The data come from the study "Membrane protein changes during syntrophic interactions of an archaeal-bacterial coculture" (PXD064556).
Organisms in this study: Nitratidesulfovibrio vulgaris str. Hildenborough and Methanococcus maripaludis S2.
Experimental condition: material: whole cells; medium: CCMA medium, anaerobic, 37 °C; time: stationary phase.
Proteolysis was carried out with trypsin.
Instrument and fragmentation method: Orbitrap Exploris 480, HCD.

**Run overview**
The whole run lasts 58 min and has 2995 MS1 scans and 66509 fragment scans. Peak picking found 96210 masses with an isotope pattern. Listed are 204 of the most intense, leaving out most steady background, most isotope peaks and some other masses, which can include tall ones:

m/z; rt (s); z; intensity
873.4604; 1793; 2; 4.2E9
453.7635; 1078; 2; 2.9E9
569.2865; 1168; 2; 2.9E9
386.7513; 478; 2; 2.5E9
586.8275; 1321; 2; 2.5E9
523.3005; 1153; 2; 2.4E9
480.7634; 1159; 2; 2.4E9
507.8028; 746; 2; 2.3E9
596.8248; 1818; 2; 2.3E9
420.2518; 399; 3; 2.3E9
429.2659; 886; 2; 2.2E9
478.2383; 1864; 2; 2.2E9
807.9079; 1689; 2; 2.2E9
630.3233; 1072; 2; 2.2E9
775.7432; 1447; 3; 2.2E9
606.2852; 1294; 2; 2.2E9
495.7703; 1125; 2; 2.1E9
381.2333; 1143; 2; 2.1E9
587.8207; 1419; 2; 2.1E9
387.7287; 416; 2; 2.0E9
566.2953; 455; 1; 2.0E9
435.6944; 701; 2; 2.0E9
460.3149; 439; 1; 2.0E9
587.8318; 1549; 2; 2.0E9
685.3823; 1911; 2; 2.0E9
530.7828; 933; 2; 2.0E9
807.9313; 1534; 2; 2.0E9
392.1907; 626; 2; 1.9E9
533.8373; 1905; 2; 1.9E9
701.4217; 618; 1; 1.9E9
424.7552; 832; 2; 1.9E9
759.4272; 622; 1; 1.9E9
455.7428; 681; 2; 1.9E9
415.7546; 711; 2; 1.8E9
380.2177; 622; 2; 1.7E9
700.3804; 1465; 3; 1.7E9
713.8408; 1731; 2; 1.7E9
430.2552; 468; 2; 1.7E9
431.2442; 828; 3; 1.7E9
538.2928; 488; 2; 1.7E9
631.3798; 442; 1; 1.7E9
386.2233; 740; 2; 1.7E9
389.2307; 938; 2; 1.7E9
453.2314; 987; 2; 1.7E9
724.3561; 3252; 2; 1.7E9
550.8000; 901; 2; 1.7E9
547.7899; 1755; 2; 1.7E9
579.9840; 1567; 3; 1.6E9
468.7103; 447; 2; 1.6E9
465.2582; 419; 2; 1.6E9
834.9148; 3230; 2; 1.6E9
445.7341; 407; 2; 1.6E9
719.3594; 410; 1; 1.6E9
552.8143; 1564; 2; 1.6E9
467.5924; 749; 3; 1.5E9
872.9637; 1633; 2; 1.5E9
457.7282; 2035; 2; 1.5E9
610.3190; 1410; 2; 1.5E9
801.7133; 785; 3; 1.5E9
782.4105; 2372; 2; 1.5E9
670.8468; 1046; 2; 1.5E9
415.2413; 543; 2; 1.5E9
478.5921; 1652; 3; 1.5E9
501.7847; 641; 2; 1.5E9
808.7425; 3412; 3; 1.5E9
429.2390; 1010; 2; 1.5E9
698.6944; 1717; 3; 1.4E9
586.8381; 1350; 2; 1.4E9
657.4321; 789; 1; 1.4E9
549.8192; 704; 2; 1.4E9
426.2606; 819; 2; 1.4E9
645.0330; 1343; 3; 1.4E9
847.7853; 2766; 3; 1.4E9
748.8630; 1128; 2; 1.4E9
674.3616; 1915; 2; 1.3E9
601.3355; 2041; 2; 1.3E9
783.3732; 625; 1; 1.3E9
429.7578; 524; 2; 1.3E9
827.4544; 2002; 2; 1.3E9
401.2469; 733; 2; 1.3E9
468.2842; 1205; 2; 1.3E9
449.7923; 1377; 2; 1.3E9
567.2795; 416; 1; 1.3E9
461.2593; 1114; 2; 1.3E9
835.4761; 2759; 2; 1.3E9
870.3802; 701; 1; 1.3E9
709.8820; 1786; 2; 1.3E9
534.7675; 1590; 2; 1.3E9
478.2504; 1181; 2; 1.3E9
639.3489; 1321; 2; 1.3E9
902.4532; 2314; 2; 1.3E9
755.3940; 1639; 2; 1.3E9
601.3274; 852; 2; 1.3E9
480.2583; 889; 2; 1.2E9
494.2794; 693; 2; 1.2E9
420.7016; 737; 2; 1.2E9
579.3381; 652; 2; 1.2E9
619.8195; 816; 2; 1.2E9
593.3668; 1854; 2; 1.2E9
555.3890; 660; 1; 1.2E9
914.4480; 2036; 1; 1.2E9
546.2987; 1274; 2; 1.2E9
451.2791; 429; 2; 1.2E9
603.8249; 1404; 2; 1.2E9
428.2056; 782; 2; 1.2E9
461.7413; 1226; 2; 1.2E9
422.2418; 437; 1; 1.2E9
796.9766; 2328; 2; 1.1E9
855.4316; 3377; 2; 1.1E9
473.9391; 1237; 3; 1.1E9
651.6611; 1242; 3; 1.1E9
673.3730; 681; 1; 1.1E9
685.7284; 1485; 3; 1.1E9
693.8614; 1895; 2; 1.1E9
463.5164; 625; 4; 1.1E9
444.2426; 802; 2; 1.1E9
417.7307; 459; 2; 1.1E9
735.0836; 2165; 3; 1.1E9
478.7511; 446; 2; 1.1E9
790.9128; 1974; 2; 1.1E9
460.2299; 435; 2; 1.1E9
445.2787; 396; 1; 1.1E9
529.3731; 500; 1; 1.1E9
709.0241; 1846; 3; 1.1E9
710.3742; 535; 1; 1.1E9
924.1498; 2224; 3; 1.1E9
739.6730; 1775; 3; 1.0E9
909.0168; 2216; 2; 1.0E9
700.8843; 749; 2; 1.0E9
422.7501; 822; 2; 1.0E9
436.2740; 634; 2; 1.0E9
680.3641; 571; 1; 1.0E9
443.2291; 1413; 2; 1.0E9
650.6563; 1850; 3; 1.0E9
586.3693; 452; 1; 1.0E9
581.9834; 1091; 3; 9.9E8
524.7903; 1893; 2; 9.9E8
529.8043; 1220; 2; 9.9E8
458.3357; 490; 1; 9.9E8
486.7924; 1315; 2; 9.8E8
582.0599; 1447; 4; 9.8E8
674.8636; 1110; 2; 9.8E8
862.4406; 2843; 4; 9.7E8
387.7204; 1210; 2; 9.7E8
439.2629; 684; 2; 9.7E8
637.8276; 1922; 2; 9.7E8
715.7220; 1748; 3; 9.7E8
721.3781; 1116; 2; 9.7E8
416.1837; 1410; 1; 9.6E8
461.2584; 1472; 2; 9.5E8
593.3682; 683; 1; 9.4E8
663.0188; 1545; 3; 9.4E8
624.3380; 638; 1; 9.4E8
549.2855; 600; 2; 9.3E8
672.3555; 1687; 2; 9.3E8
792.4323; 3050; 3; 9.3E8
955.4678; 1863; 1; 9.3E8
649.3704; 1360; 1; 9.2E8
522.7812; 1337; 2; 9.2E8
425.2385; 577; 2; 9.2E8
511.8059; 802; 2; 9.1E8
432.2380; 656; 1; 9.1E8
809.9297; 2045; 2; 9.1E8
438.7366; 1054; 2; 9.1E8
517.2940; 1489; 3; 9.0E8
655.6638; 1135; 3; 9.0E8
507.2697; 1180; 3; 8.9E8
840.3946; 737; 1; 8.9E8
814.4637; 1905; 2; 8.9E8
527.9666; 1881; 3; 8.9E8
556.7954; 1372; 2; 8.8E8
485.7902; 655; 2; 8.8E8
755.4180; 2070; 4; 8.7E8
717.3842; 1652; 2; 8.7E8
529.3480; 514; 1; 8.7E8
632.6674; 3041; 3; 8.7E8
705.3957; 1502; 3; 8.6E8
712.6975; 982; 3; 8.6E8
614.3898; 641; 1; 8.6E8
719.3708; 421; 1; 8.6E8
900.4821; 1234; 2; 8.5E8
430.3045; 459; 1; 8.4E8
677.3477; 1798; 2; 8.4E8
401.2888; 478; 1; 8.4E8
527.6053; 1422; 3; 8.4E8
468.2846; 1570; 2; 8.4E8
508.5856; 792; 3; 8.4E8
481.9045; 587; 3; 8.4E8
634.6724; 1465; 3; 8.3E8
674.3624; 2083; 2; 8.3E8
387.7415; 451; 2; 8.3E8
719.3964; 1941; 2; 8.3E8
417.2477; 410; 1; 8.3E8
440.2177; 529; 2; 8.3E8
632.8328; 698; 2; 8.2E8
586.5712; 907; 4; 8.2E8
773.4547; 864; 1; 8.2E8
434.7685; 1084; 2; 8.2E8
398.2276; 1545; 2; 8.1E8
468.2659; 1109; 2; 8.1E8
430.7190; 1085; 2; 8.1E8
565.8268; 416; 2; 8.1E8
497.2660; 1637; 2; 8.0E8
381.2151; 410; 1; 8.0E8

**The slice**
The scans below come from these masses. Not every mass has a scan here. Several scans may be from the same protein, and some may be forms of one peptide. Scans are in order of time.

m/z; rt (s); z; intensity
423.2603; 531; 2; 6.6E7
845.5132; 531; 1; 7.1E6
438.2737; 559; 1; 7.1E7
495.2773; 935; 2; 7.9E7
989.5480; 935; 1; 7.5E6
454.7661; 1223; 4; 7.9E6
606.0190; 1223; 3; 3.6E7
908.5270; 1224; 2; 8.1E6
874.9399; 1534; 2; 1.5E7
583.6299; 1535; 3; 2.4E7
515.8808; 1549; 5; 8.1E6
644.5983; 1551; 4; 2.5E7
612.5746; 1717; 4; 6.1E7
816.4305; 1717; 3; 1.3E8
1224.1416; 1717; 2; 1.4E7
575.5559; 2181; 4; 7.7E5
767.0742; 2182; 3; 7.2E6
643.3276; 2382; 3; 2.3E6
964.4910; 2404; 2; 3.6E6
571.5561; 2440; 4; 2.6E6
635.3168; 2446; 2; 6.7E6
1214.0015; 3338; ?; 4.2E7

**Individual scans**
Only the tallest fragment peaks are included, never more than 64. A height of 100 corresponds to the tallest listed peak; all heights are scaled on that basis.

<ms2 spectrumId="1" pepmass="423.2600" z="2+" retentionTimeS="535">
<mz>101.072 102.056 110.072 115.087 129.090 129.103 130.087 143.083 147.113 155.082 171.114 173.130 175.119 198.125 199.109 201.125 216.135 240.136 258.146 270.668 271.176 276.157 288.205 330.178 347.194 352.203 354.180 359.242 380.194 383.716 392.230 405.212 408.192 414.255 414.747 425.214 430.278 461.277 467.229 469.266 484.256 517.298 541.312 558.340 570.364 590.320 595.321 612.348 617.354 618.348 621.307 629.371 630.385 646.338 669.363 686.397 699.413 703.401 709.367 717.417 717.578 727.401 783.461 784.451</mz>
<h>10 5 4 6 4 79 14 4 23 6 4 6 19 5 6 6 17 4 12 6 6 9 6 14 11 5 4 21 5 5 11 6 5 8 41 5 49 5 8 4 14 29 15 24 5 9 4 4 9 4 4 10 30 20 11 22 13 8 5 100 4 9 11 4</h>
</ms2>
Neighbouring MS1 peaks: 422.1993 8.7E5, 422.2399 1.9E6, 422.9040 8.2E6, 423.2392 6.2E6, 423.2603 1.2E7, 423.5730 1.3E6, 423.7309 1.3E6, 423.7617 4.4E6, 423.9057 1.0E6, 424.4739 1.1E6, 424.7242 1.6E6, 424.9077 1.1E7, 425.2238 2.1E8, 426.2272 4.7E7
Proposed peptides: {"KSIGLAEK": 0.99}
Fragment annotation: Imm-E (102.056) | y1-18 (129.103) | y1-17 (130.087) | y1 (147.113) | b2-18 (198.125) | b2-17 (199.109) | b2 (216.135) | y2-18 (258.146) | y2 (276.157) | y3 (347.194) | prec-18(2+) (414.255) | prec-17(2+) (414.747) | y5 (517.298) | b6 (570.364) | y6 (630.385) | b7 (699.413) | y7 (717.417)
Apparently also in the isolation window: SKNPGPGAQAAIR, charge 3, m/z 422.90; its peaks: y1 (175.119) | y2 (288.205) | b3 (330.178) | y3 (359.242) | y4 (430.278) | b5 (484.256) | y5 (558.340) | y6 (629.371) | y7 (686.397) | b8 (709.367)

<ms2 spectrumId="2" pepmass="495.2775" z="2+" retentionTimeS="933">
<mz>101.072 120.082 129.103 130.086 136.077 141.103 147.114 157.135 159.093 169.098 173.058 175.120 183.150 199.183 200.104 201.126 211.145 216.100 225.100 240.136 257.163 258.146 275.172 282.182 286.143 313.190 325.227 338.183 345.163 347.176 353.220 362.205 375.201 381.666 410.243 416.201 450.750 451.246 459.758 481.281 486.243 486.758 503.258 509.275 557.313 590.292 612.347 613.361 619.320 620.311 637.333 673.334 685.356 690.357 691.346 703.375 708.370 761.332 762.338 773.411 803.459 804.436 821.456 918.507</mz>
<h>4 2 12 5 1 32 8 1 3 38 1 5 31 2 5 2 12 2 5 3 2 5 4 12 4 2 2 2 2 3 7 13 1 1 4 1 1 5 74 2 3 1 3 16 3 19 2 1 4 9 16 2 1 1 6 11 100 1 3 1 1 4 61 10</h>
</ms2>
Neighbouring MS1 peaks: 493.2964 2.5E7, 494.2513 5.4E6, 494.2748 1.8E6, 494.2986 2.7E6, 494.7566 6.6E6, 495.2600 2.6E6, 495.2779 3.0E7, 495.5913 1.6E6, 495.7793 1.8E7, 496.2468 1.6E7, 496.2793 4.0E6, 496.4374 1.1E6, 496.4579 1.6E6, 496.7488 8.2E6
Proposed peptides: {"APIAQFSQK": 0.99}
Fragment annotation: Imm-Q (101.072) | Imm-F (120.082) | y1-18 (129.103) | y1-17 (130.086) | a2 (141.103) | y1 (147.114) | b2 (169.098) | internal PI-28 (183.150) | internal AQ (200.104) | internal PI (211.145) | internal SQ (216.100) | y2-18 (257.163) | y2-17 (258.146) | y2 (275.172) | b3 (282.182) | internal IAQ (313.190) | a4 (325.227) | b4 (353.220) | y3 (362.205) | internal PIAQ (410.243) | y8-18(2+) (450.750) | y8-17(2+) (451.246) | y8(2+) (459.758) | b5 (481.281) | prec-17(2+) (486.758) | y4 (509.275) | internal PIAQF (557.313) | y5-18 (619.320) | y5-17 (620.311) | y5 (637.333) | y6-18 (690.357) | y6-17 (691.346) | y6 (708.370) | y7-17 (804.436) | y7 (821.456) | y8 (918.507)

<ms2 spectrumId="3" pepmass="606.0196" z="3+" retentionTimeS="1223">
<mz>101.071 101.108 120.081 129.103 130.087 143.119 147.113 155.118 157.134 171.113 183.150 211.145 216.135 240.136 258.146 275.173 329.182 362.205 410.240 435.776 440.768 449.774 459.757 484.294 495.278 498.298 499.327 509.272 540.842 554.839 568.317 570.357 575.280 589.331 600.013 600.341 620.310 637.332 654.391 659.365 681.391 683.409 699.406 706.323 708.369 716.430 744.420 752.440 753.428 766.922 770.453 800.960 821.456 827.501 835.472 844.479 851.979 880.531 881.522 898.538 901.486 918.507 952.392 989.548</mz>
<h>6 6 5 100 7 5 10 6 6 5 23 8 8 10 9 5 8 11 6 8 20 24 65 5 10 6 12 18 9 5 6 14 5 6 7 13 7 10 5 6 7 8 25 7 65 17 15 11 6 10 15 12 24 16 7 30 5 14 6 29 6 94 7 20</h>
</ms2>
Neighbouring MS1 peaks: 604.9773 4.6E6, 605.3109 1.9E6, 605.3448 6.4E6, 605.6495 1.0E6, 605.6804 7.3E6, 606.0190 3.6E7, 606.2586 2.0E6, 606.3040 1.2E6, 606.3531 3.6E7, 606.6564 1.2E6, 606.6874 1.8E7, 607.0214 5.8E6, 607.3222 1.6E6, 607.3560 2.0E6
Relative to scan 2, the neutral mass is about 826.50 Da heavier. The peaks in common include that scan's y2, y3, y4, y5, y6, y7, y8 and y8(2+).
Proposed peptides: {"KSIGLAEKAPIAQFSQK": 0.99}
Fragment annotation: Imm-Q (101.071) | a1 (101.108) | Imm-F (120.081) | y1-18 (129.103) | y1-17 (130.087) | internal IG-28 (143.119) | y1 (147.113) | internal IG (171.113) | internal PI-28 (183.150) | internal PI (211.145) | b2 (216.135) | y2-17 (258.146) | y2 (275.173) | internal AEK (329.182) | y3 (362.205) | internal PIAQ (410.240) | b9-18(2+) (440.768) | b9(2+) (449.774) | y8(2+) (459.757) | y9(2+) (495.278) | b10(2+) (498.298) | b5 (499.327) | y4 (509.272) | b11(2+) (554.839) | prec-18(3+) (600.013) | prec-17(3+) (600.341) | y5-17 (620.310) | y5 (637.332) | b13(2+) (654.391) | y12(2+) (659.365) | b7-18 (681.391) | b7 (699.406) | y6 (708.369) | y14(2+) (744.420) | y15(2+) (800.960) | y7 (821.456) | b8 (827.501) | b16(2+) (835.472) | y16(2+) (844.479) | b9-18 (880.531) | b9 (898.538) | y8-17 (901.486) | y8 (918.507) | y9 (989.548)

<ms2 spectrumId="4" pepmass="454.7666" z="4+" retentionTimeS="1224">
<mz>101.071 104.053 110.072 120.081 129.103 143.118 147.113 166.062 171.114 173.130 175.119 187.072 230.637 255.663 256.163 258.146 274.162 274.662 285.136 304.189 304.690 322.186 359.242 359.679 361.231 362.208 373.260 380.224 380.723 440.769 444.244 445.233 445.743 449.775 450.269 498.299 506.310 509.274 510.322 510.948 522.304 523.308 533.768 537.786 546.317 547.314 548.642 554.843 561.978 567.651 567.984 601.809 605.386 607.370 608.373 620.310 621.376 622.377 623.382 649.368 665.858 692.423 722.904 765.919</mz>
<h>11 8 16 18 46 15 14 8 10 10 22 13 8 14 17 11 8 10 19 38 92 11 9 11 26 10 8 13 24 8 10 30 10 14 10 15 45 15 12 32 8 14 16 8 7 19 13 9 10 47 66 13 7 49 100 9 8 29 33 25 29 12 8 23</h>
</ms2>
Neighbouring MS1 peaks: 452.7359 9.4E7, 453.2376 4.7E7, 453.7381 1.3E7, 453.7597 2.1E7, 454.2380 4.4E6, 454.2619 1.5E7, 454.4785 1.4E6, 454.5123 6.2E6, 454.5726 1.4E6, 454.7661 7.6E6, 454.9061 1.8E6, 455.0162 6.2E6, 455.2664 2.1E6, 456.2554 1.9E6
The same neutral mass as scan 3, at another charge and at about the same time. Shared peaks include scan 3's b9(2+), b10(2+), b11(2+), y1, y3 and y4.
Proposed peptides: {"KSIGLAEKAPIAQFSQK": 0.90}
Fragment annotation: Imm-Q (101.071) | Imm-F (120.081) | y1-18 (129.103) | y1 (147.113) | y2-17 (258.146) | y3 (362.208) | b9-18(2+) (440.769) | b9(2+) (449.775) | prec-18(4+) (450.269) | b10(2+) (498.299) | y4 (509.274) | b11(2+) (554.843) | y5-17 (620.310)

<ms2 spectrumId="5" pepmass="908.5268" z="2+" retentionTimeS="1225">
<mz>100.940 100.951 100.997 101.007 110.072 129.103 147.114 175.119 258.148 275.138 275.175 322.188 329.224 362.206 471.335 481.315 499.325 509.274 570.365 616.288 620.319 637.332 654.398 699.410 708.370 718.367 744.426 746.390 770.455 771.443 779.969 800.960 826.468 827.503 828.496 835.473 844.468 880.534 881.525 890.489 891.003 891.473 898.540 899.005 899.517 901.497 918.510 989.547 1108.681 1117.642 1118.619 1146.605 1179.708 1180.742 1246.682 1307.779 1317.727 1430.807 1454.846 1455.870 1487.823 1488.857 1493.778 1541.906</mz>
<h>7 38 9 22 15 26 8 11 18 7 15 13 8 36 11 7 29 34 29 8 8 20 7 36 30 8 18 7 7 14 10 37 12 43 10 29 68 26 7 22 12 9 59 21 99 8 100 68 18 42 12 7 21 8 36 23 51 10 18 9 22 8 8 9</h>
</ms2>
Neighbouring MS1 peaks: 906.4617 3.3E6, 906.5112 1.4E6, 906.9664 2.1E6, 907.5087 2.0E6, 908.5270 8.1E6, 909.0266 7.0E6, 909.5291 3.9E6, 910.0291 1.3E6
The same neutral mass as scan 4, at another charge and at about the same time. Shared peaks include that scan's y1, y3 and y4.
Proposed peptides: {"KSIGLAEKAPIAQFSQK": 0.99}
Fragment annotation: y1-18 (129.103) | y1 (147.114) | y2-17 (258.148) | y2 (275.175) | b3 (329.224) | y3 (362.206) | a5 (471.335) | b5-18 (481.315) | b5 (499.325) | y4 (509.274) | b6 (570.365) | y5 (637.332) | b13(2+) (654.398) | b7 (699.410) | y6 (708.370) | y14(2+) (744.426) | b15(2+) (771.443) | y15(2+) (800.960) | b16-18(2+) (826.468) | b8 (827.503) | b16(2+) (835.473) | y16(2+) (844.468) | b9-18 (880.534) | b9-17 (881.525) | b9 (898.540) | prec-18(2+) (899.517) | y8-17 (901.497) | y8 (918.510) | y9 (989.547) | b11 (1108.681) | y10 (1117.642) | b12 (1179.708) | y11 (1246.682) | b13 (1307.779) | y12 (1317.727) | y13 (1430.807) | b14 (1454.846) | y14 (1487.823)

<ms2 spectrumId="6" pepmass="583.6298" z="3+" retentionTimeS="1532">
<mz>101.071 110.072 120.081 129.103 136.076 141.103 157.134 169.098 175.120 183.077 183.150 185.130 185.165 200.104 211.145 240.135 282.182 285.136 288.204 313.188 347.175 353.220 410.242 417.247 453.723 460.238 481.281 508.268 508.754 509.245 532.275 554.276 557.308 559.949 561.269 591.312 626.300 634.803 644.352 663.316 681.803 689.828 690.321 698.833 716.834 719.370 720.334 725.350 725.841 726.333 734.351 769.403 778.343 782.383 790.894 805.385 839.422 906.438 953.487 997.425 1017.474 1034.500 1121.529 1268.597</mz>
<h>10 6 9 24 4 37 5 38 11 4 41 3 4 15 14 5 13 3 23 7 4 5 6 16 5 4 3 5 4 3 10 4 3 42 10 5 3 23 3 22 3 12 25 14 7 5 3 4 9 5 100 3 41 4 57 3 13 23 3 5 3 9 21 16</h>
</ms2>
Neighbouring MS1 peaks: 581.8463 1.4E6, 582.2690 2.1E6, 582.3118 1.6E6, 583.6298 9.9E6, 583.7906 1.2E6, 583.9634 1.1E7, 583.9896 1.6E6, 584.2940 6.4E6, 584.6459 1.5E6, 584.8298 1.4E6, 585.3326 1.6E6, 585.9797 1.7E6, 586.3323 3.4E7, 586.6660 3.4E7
Proposed peptides: {"APIAQFSQKDMDELR": 0.50, "APIAQFSQKDMDEIR": 0.50}
I/L variants: identical fragment masses.
Fragment annotation for the leading candidate: Imm-Q (101.071) | Imm-F (120.081) | a2 (141.103) | internal IA-28 (157.134) | b2 (169.098) | y1 (175.120) | internal PI-28 (183.150) | internal IA (185.130) | internal AQ (200.104) | internal PI (211.145) | b3 (282.182) | y2 (288.204) | internal IAQ (313.188) | internal AQF (347.175) | b4 (353.220) | internal PIAQ (410.242) | y3 (417.247) | y7(2+) (453.723) | b5 (481.281) | y4 (532.275) | internal PIAQF (557.308) | y14(3+) (559.949) | y9(2+) (561.269) | y10(2+) (634.803) | y5 (663.316) | y11-18(2+) (689.828) | y11-17(2+) (690.321) | y11(2+) (698.833) | y12-18(2+) (725.350) | y12-17(2+) (725.841) | y12(2+) (734.351) | y6 (778.343) | y13-17(2+) (782.383) | y13(2+) (790.894) | y14(2+) (839.422) | y7 (906.438) | y8-17 (1017.474) | y8 (1034.500) | y9 (1121.529) | y10 (1268.597)

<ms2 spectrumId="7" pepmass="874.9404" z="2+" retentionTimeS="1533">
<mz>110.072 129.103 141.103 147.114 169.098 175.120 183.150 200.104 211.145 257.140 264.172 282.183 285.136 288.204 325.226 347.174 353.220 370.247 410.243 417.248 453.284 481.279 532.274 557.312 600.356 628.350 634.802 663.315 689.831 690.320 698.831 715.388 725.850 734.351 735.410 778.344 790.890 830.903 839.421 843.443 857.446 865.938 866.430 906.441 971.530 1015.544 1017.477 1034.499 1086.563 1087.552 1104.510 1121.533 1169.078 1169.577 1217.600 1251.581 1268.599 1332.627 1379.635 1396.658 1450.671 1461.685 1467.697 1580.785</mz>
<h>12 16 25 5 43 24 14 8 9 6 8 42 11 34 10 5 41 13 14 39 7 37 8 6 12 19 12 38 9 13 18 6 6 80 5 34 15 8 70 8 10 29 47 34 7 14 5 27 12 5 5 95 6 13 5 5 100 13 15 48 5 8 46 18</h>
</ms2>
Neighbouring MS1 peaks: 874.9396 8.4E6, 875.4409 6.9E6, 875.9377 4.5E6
Proposed peptides: {"APIAQFSQKDMDELR": 0.50, "APIAQFSQKDMDEIR": 0.50}
I/L variants: identical fragment masses.
Fragment annotation for the leading candidate: a2 (141.103) | b2 (169.098) | y1 (175.120) | internal PI-28 (183.150) | internal AQ (200.104) | internal PI (211.145) | b3-18 (264.172) | b3 (282.183) | y2 (288.204) | a4 (325.226) | internal AQF (347.174) | b4 (353.220) | internal PIAQ (410.243) | y3 (417.248) | a5 (453.284) | b5 (481.279) | y4 (532.274) | internal PIAQF (557.312) | a6 (600.356) | b6 (628.350) | y10(2+) (634.802) | y5 (663.315) | y11-18(2+) (689.831) | y11-17(2+) (690.320) | y11(2+) (698.831) | y12(2+) (734.351) | y6 (778.344) | y13(2+) (790.890) | y14-17(2+) (830.903) | y14(2+) (839.421) | b8 (843.443) | prec-18(2+) (865.938) | prec-17(2+) (866.430) | y7 (906.441) | b9 (971.530) | y8-17 (1017.477) | y8 (1034.499) | b10 (1086.563) | y9-17 (1104.510) | y9 (1121.533) | b11 (1217.600) | y10-17 (1251.581) | y10 (1268.599) | b12 (1332.627) | y11-17 (1379.635) | y11 (1396.658) | y12-17 (1450.671) | b13 (1461.685) | y12 (1467.697) | y13 (1580.785)

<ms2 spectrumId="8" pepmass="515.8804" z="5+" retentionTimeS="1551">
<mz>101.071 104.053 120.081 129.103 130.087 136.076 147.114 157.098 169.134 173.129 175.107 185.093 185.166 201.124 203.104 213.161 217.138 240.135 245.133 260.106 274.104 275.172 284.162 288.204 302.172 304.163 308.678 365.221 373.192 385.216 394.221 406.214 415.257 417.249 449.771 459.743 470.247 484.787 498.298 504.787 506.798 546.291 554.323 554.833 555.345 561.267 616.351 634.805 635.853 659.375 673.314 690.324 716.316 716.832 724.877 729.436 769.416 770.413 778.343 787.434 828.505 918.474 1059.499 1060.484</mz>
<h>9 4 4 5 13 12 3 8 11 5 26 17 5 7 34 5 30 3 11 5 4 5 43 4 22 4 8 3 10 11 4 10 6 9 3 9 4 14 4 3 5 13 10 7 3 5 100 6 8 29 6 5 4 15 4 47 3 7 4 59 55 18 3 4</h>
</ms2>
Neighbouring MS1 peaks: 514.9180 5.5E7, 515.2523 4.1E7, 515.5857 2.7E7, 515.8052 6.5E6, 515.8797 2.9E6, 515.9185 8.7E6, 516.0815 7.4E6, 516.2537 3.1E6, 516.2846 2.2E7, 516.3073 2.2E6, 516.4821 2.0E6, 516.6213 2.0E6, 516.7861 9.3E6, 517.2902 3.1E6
Proposed peptides: {"KSIGLAEKAPIAQFSQKDMDELR": 0.45, "KSIGLAEKAPIAQFSQKDMDEIR": 0.45}
I/L variants: identical fragment masses.
Fragment annotation for the leading candidate: Imm-Q (101.071) | Imm-M (104.053) | Imm-F (120.081) | y2 (288.204) | y3 (417.249) | b9(2+) (449.771) | b10(2+) (498.298) | b11(2+) (554.833) | y9(2+) (561.267) | y10(2+) (634.805) | y11-17(2+) (690.324) | y6 (778.343)

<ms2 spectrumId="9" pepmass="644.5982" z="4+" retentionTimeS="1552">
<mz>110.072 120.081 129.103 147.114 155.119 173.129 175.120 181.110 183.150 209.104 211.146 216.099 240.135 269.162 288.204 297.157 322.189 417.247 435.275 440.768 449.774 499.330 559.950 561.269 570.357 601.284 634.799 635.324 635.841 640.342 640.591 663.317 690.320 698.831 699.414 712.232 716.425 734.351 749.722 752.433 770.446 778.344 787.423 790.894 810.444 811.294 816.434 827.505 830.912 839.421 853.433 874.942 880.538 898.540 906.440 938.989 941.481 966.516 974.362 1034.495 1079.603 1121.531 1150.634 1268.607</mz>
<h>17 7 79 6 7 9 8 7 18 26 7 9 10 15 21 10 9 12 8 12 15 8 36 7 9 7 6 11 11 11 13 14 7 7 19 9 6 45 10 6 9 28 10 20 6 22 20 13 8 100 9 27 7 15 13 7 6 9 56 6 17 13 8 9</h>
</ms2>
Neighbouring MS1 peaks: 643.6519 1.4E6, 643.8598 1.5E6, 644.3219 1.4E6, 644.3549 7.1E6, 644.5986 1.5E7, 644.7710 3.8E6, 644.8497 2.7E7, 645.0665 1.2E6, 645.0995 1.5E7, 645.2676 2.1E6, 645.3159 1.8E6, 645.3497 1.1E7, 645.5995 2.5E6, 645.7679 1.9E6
Proposed peptides: {"KSIGLAEKAPIAQFSQKDMDELR": 0.50, "KSIGLAEKAPIAQFSQKDMDEIR": 0.50}
I/L variants: identical fragment masses.
Fragment annotation for the leading candidate: Imm-F (120.081) | y1 (175.120) | internal PI-28 (183.150) | internal PI (211.146) | internal SQ (216.099) | y2 (288.204) | y3 (417.247) | b9-18(2+) (440.768) | b9(2+) (449.774) | b5 (499.330) | y14(3+) (559.950) | y9(2+) (561.269) | b6 (570.357) | y10(2+) (634.799) | prec-17(4+) (640.342) | prec-17(4+) isotope (640.591) | y5 (663.317) | y11-17(2+) (690.320) | y11(2+) (698.831) | b7 (699.414) | y12(2+) (734.351) | y20(3+) (749.722) | y6 (778.344) | y21(3+) (787.423) | y13(2+) (790.894) | y22(3+) (816.434) | b8 (827.505) | y14-17(2+) (830.912) | y14(2+) (839.421) | y15(2+) (874.942) | b9-18 (880.538) | b9 (898.540) | y7 (906.440) | y16(2+) (938.989) | y8 (1034.495) | y9 (1121.531) | y10 (1268.607)
Apparently also in the isolation window: HALIIYDDLSK, charge 2, m/z 644.35; its peaks: y1 (147.114) | b2 (209.104) | b3 (322.189) | b4 (435.275) | y7 (853.433) | b8 (941.481) | y8 (966.516) | y9 (1079.603) | y10 (1150.634)

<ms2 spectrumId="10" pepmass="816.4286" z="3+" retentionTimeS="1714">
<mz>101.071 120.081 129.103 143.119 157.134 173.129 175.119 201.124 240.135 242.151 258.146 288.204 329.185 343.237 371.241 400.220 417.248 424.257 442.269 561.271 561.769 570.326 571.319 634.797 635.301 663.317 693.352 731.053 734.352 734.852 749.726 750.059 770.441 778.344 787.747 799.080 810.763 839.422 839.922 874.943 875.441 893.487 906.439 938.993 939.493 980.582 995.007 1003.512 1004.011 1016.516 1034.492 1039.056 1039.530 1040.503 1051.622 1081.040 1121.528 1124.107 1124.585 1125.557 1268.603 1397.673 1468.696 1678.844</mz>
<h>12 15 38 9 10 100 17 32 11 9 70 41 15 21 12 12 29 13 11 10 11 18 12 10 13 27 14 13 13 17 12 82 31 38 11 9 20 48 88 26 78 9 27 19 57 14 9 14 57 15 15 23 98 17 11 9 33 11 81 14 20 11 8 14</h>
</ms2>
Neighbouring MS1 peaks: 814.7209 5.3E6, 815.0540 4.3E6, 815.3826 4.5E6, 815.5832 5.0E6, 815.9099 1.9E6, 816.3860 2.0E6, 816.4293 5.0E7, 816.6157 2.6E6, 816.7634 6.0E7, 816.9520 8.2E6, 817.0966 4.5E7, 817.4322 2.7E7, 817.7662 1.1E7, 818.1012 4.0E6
Proposed peptides: {"SIGLAEKAPIAQFSQKDMDELR": 0.50, "SIGLAEKAPIAQFSQKDMDEIR": 0.50}
I/L variants: identical fragment masses.
Fragment annotation for the leading candidate: Imm-Q (101.071) | Imm-F (120.081) | a2 (173.129) | y1 (175.119) | b2 (201.124) | b3-18 (240.135) | internal GLA (242.151) | b3 (258.146) | y2 (288.204) | internal AEK (329.185) | y3-17 (400.220) | y3 (417.248) | b5-18 (424.257) | b5 (442.269) | y9(2+) (561.271) | y9(2+) isotope (561.769) | y10(2+) (634.797) | y10(2+) isotope (635.301) | y5 (663.317) | y12(2+) (734.352) | y12(2+) isotope (734.852) | y20(3+) (749.726) | b8 (770.441) | y6 (778.344) | y14(2+) (839.422) | y14(2+) isotope (839.922) | y15(2+) (874.943) | y7 (906.439) | y16(2+) (938.993) | b10 (980.582) | y17(2+) (1003.512) | y8 (1034.492) | b11 (1051.622) | y9 (1121.528) | y10 (1268.603)

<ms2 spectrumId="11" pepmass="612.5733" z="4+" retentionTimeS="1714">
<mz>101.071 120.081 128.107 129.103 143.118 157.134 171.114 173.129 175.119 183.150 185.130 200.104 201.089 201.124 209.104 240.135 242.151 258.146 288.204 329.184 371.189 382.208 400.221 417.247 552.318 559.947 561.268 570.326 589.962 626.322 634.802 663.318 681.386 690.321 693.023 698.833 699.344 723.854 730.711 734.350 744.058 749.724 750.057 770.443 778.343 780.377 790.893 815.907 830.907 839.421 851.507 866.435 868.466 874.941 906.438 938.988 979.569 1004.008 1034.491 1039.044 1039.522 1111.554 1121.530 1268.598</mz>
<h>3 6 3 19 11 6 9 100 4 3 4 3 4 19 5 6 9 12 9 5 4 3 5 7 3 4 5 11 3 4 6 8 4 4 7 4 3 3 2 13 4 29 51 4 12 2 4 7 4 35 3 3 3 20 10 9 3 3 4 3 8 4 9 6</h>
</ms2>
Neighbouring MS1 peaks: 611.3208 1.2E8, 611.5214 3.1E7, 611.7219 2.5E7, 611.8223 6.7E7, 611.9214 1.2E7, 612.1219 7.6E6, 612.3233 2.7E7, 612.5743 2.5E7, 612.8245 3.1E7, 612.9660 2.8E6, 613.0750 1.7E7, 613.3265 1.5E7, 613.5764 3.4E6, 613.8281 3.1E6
Proposed peptides: {"SIGLAEKAPIAQFSQKDMDELR": 0.50, "SIGLAEKAPIAQFSQKDMDEIR": 0.50}
I/L variants: identical fragment masses.
Fragment annotation for the leading candidate: Imm-Q (101.071) | Imm-F (120.081) | internal IG-28 (143.118) | internal LA-28 (157.134) | internal IG (171.114) | a2 (173.129) | y1 (175.119) | internal LA (185.130) | internal AQ (200.104) | internal AE (201.089) | b2 (201.124) | b3-18 (240.135) | internal GLA (242.151) | b3 (258.146) | y2 (288.204) | internal AEK (329.184) | y3-17 (400.221) | y3 (417.247) | y14(3+) (559.947) | y9(2+) (561.268) | y16(3+) (626.322) | y10(2+) (634.802) | y5 (663.318) | y11-17(2+) (690.321) | y18(3+) (693.023) | y11(2+) (698.833) | y19(3+) (730.711) | y12(2+) (734.350) | y20(3+) (749.724) | y20(3+) isotope (750.057) | b8 (770.443) | y6 (778.343) | y13(2+) (790.893) | y14-17(2+) (830.907) | y14(2+) (839.421) | y15(2+) (874.941) | y7 (906.438) | y16(2+) (938.988) | y8 (1034.491) | y9 (1121.530) | y10 (1268.598)

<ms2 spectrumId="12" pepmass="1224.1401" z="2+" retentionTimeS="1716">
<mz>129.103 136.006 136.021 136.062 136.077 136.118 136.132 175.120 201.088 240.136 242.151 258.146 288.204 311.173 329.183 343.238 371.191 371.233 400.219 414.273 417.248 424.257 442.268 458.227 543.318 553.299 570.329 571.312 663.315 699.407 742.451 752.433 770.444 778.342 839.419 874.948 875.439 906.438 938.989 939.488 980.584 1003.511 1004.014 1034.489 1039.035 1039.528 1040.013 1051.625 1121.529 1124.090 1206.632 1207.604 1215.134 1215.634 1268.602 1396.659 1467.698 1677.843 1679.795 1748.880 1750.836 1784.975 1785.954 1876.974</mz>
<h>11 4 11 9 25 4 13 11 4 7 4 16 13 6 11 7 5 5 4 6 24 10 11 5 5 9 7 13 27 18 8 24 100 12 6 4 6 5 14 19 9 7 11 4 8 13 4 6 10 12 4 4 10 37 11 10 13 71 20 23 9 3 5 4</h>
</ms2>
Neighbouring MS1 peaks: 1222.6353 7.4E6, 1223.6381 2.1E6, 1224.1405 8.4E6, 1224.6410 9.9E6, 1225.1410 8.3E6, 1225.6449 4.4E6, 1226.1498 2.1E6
Proposed peptides: {"SIGLAEKAPIAQFSQKDMDELR": 0.50, "SIGLAEKAPIAQFSQKDMDEIR": 0.50}
I/L variants: identical fragment masses.
Fragment annotation for the leading candidate: y1 (175.120) | internal AE (201.088) | b3-18 (240.136) | internal GLA (242.151) | b3 (258.146) | y2 (288.204) | internal AEK-18 (311.173) | internal AEK (329.183) | a4 (343.238) | b4 (371.233) | y3-17 (400.219) | a5 (414.273) | y3 (417.248) | b5-18 (424.257) | b5 (442.268) | a6 (543.318) | b6-18 (553.299) | b6 (571.312) | y5 (663.315) | b7 (699.407) | a8 (742.451) | b8-18 (752.433) | b8 (770.444) | y6 (778.342) | y14(2+) (839.419) | y15(2+) (874.948) | y7 (906.438) | y16(2+) (938.989) | y16(2+) isotope (939.488) | b10 (980.584) | y17(2+) (1003.511) | y17(2+) isotope (1004.014) | y8 (1034.489) | y18(2+) (1039.035) | y18(2+) isotope (1039.528) | b11 (1051.625) | y9 (1121.529) | y20(2+) (1124.090) | prec-18(2+) (1215.134) | prec-17(2+) (1215.634) | y10 (1268.602) | y11 (1396.659) | y12 (1467.698) | y14 (1677.843) | y15 (1748.880) | b17 (1784.975) | y16 (1876.974)

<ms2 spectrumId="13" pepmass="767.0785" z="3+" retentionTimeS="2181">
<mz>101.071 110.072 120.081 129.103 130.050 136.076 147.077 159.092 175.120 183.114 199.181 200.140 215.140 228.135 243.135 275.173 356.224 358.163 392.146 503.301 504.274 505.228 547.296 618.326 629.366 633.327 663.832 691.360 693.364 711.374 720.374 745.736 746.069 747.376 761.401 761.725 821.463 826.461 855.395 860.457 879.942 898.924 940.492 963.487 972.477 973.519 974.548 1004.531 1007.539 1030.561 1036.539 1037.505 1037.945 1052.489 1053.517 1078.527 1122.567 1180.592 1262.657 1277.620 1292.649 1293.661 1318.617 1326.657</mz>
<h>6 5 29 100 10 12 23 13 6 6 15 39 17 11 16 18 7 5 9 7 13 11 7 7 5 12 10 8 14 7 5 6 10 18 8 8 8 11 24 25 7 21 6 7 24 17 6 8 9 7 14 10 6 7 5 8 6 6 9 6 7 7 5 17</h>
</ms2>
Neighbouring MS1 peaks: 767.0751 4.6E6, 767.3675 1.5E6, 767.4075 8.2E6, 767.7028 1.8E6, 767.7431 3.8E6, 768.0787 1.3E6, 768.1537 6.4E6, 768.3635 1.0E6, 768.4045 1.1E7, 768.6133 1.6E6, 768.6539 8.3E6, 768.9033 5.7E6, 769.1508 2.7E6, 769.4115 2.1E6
Proposed peptides: {"NLKFDELIGFDWKTM(ox)GLKQ": 0.90}
Fragment annotation: Imm-Q (101.071) | Imm-F (120.081) | y1-17 (130.050) | y1 (147.077) | Imm-W (159.092) | a2 (200.140) | internal EL-28 (215.140) | b2 (228.135) | internal EL (243.135) | y2 (275.173) | internal DEL (358.163) | internal FDE (392.146) | b4 (503.301) | y8(2+) (504.274) | b5 (618.326) | y6-64 (629.366) | y11(2+) (663.832) | y17(3+) (691.360) | y6 (693.364) | y12-18(2+) (711.374) | y12(2+) (720.374) | prec-64(3+) (745.736) | prec-64(3+) isotope (746.069) | b6 (747.376) | y7 (821.463) | b7 (860.457) | y16-64(2+) (940.492) | y16-18(2+) (963.487) | y16(2+) (972.477) | y17-64(2+) (1004.531) | y8 (1007.539) | b9 (1030.561) | y17(2+) (1036.539) | y9 (1122.567) | y11-64 (1262.657) | b11 (1292.649) | b11 isotope (1293.661) | y11 (1326.657)

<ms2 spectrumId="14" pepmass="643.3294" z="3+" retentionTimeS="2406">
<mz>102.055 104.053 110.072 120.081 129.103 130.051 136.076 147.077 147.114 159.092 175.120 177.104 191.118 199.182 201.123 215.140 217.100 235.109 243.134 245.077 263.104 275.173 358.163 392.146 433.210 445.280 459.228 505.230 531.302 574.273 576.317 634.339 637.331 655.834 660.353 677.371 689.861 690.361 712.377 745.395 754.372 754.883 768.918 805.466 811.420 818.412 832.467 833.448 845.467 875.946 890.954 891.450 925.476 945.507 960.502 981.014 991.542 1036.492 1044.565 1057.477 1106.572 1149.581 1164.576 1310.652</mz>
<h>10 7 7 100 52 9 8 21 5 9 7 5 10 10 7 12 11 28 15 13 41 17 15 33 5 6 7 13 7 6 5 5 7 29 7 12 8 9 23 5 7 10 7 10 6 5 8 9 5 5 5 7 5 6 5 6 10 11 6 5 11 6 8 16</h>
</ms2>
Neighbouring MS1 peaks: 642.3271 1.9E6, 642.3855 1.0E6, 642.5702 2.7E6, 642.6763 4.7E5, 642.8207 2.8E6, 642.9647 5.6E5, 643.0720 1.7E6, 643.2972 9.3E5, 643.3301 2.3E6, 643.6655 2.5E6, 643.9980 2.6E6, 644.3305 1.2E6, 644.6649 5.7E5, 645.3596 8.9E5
Proposed peptides: {"FDELIGFDWKTMGLKQ": 0.99}
Fragment annotation: Imm-E (102.055) | Imm-M (104.053) | Imm-F (120.081) | y1-17 (130.051) | y1 (147.077) | Imm-W (159.092) | internal EL-28 (215.140) | a2 (235.109) | internal EL (243.134) | internal DE (245.077) | b2 (263.104) | y2 (275.173) | internal DEL (358.163) | b3 (392.146) | internal IGFD (433.210) | y4 (445.280) | b4 (505.230) | y5 (576.317) | prec-18(3+) (637.331) | y11(2+) (655.834) | y6 (677.371) | y12(2+) (712.377) | y13(2+) (768.918) | y7 (805.466) | b14-18(2+) (818.412) | y14(2+) (833.448) | y15(2+) (890.954) | b15(2+) (891.450) | y8 (991.542) | y9 (1106.572) | y11 (1310.652)

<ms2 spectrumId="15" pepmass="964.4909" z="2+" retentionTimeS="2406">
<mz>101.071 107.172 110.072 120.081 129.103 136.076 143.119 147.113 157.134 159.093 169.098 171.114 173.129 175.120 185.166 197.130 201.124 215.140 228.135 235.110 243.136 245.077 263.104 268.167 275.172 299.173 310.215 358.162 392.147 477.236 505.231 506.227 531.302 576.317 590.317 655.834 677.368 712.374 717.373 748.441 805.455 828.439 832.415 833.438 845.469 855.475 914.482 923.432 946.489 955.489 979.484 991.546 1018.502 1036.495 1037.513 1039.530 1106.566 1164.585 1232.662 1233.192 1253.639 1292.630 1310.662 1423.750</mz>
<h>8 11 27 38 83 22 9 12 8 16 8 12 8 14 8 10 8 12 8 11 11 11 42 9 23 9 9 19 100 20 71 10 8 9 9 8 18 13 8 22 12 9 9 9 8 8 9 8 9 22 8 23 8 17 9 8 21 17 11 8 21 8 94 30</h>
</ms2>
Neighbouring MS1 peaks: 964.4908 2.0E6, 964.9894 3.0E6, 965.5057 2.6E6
Same neutral mass as scan 14, at another charge and at about the same time. The peaks in common include scan 14's y6, y7, y8, y9, y11, y11(2+), y12(2+) and y14(2+).
Proposed peptides: {"FDELIGFDWKTMGLKQ": 0.99}
Fragment annotation: Imm-Q (101.071) | Imm-F (120.081) | internal IG-28 (143.119) | Imm-W (159.093) | internal IG (171.114) | internal EL-28 (215.140) | a2 (235.110) | internal EL (243.136) | internal DE (245.077) | b2 (263.104) | y2 (275.172) | internal DEL (358.162) | b3 (392.147) | a4 (477.236) | b4 (505.231) | y5 (576.317) | y11(2+) (655.834) | y6 (677.368) | y12(2+) (712.374) | y7 (805.455) | y14(2+) (833.438) | prec-18(2+) (955.489) | y8 (991.546) | y9 (1106.566) | y10 (1253.639) | y11 (1310.662) | y12 (1423.750)

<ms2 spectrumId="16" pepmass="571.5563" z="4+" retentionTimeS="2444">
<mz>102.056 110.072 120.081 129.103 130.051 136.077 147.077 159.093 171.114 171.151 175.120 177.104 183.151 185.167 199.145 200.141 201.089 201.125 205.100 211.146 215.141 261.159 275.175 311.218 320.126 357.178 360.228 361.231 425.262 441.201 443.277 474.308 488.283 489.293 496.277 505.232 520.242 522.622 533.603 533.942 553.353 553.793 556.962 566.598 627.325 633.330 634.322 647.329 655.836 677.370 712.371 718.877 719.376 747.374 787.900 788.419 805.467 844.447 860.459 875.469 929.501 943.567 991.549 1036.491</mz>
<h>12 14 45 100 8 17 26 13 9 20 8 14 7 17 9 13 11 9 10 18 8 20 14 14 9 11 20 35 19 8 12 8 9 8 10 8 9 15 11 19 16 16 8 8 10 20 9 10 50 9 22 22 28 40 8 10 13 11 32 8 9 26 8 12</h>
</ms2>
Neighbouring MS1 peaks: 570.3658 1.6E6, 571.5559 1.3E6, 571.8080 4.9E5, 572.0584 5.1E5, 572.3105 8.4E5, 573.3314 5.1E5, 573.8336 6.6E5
Against scan 13, the neutral mass is about 16.02 Da lighter. Recurring here: scan 13's b6, b7, y1 and y2. Moved by the same mass, divided by the ion's charge: that scan's y8(2+) to 496.277, y11(2+) to 655.836, y12(2+) to 712.371.
Proposed peptides: {"NLKFDELIGFDWKTMGLKQ": 0.99}
Fragment annotation: Imm-E (102.056) | Imm-F (120.081) | y1-17 (130.051) | y1 (147.077) | Imm-W (159.093) | a2 (200.141) | y2 (275.175) | internal GFD (320.126) | y8(2+) (496.277) | internal FDEL (505.232) | internal KFDE (520.242) | y9(2+) (553.793) | y10(2+) (627.325) | y11-17(2+) (647.329) | y11(2+) (655.836) | y6 (677.370) | y12(2+) (712.371) | a6 (719.376) | b6 (747.374) | y7 (805.467) | b7 (860.459) | y8 (991.549)

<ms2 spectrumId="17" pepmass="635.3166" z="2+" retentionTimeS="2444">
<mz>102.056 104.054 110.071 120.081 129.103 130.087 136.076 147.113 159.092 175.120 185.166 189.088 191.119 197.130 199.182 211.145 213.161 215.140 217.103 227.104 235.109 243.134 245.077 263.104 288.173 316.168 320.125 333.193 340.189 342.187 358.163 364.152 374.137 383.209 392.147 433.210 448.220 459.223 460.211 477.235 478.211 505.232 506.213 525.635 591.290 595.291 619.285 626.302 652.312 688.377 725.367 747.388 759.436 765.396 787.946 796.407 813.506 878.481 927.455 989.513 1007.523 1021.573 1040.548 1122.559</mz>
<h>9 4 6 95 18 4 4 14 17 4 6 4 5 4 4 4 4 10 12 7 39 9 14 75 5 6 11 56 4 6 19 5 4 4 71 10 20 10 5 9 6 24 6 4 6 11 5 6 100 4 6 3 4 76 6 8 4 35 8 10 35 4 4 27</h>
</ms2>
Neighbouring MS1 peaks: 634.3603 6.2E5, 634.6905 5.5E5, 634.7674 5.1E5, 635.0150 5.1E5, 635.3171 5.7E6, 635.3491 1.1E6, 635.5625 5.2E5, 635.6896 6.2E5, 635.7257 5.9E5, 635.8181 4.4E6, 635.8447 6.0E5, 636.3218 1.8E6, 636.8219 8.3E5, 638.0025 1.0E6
Against scan 14, the neutral mass is about 658.35 Da lighter. Recurring here: that scan's b2, b3 and b4. Moved by the same mass: scan 14's y7 to 147.113 (y1 here), y8 to 333.193 (y2 here), y9 to 448.220 (y3 here), y11 to 652.312 (y5 here).
Proposed peptides: {"FDELIGFDWK": 0.99}
Fragment annotation: Imm-E (102.056) | Imm-F (120.081) | y1-18 (129.103) | y1-17 (130.087) | y1 (147.113) | Imm-W (159.092) | internal EL-28 (215.140) | a2 (235.109) | internal EL (243.134) | internal DE (245.077) | b2 (263.104) | y2-17 (316.168) | internal GFD (320.125) | y2 (333.193) | internal DEL (358.163) | a3 (364.152) | b3-18 (374.137) | b3 (392.147) | internal IGFD (433.210) | y3 (448.220) | a4 (477.235) | b4 (505.232) | y4 (595.291) | prec-18(2+) (626.302) | y5 (652.312) | y6-18 (747.388) | y6 (765.396) | y7 (878.481) | y8-18 (989.513) | y8 (1007.523) | y9 (1122.559)

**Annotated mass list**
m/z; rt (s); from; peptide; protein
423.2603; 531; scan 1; KSIGLAEK; hdrC2
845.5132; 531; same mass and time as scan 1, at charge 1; KSIGLAEK; hdrC2
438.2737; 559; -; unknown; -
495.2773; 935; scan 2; APIAQFSQK; hdrC2
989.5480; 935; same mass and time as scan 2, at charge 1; APIAQFSQK; hdrC2
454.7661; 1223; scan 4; KSIGLAEKAPIAQFSQK; hdrC2
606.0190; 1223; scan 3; KSIGLAEKAPIAQFSQK; hdrC2
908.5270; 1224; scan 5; KSIGLAEKAPIAQFSQK; hdrC2
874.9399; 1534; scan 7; APIAQFSQKDMDELR (I or L uncertain); hdrC2
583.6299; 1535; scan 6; APIAQFSQKDMDELR (I or L uncertain); hdrC2
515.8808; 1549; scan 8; KSIGLAEKAPIAQFSQKDMDELR (I or L uncertain); hdrC2
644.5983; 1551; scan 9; KSIGLAEKAPIAQFSQKDMDELR (I or L uncertain); hdrC2
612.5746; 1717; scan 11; SIGLAEKAPIAQFSQKDMDELR (I or L uncertain); hdrC2
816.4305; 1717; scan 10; SIGLAEKAPIAQFSQKDMDELR (I or L uncertain); hdrC2
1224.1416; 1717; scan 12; SIGLAEKAPIAQFSQKDMDELR (I or L uncertain); hdrC2
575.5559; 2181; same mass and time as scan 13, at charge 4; NLKFDELIGFDWKTM(ox)GLKQ; hdrC2
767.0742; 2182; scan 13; NLKFDELIGFDWKTM(ox)GLKQ; hdrC2
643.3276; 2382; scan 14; FDELIGFDWKTMGLKQ; hdrC2
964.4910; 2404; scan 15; FDELIGFDWKTMGLKQ; hdrC2
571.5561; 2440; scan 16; NLKFDELIGFDWKTMGLKQ; hdrC2
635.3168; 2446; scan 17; FDELIGFDWK; hdrC2
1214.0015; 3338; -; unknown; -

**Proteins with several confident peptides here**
- Scans 1, 2, 3, 4, 5, 6, 7, 8, 9, 10, 11, 12, 13, 14, 15, 16 and 17: 9 peptides of H(2)/formate:CoB-CoM heterodisulfide,ferredoxin reductase subunit C2 (hdrC2, Q6LYD7, Methanococcus maripaludis). These scans cover residues 139-161 and 166-184 of its 184 residues.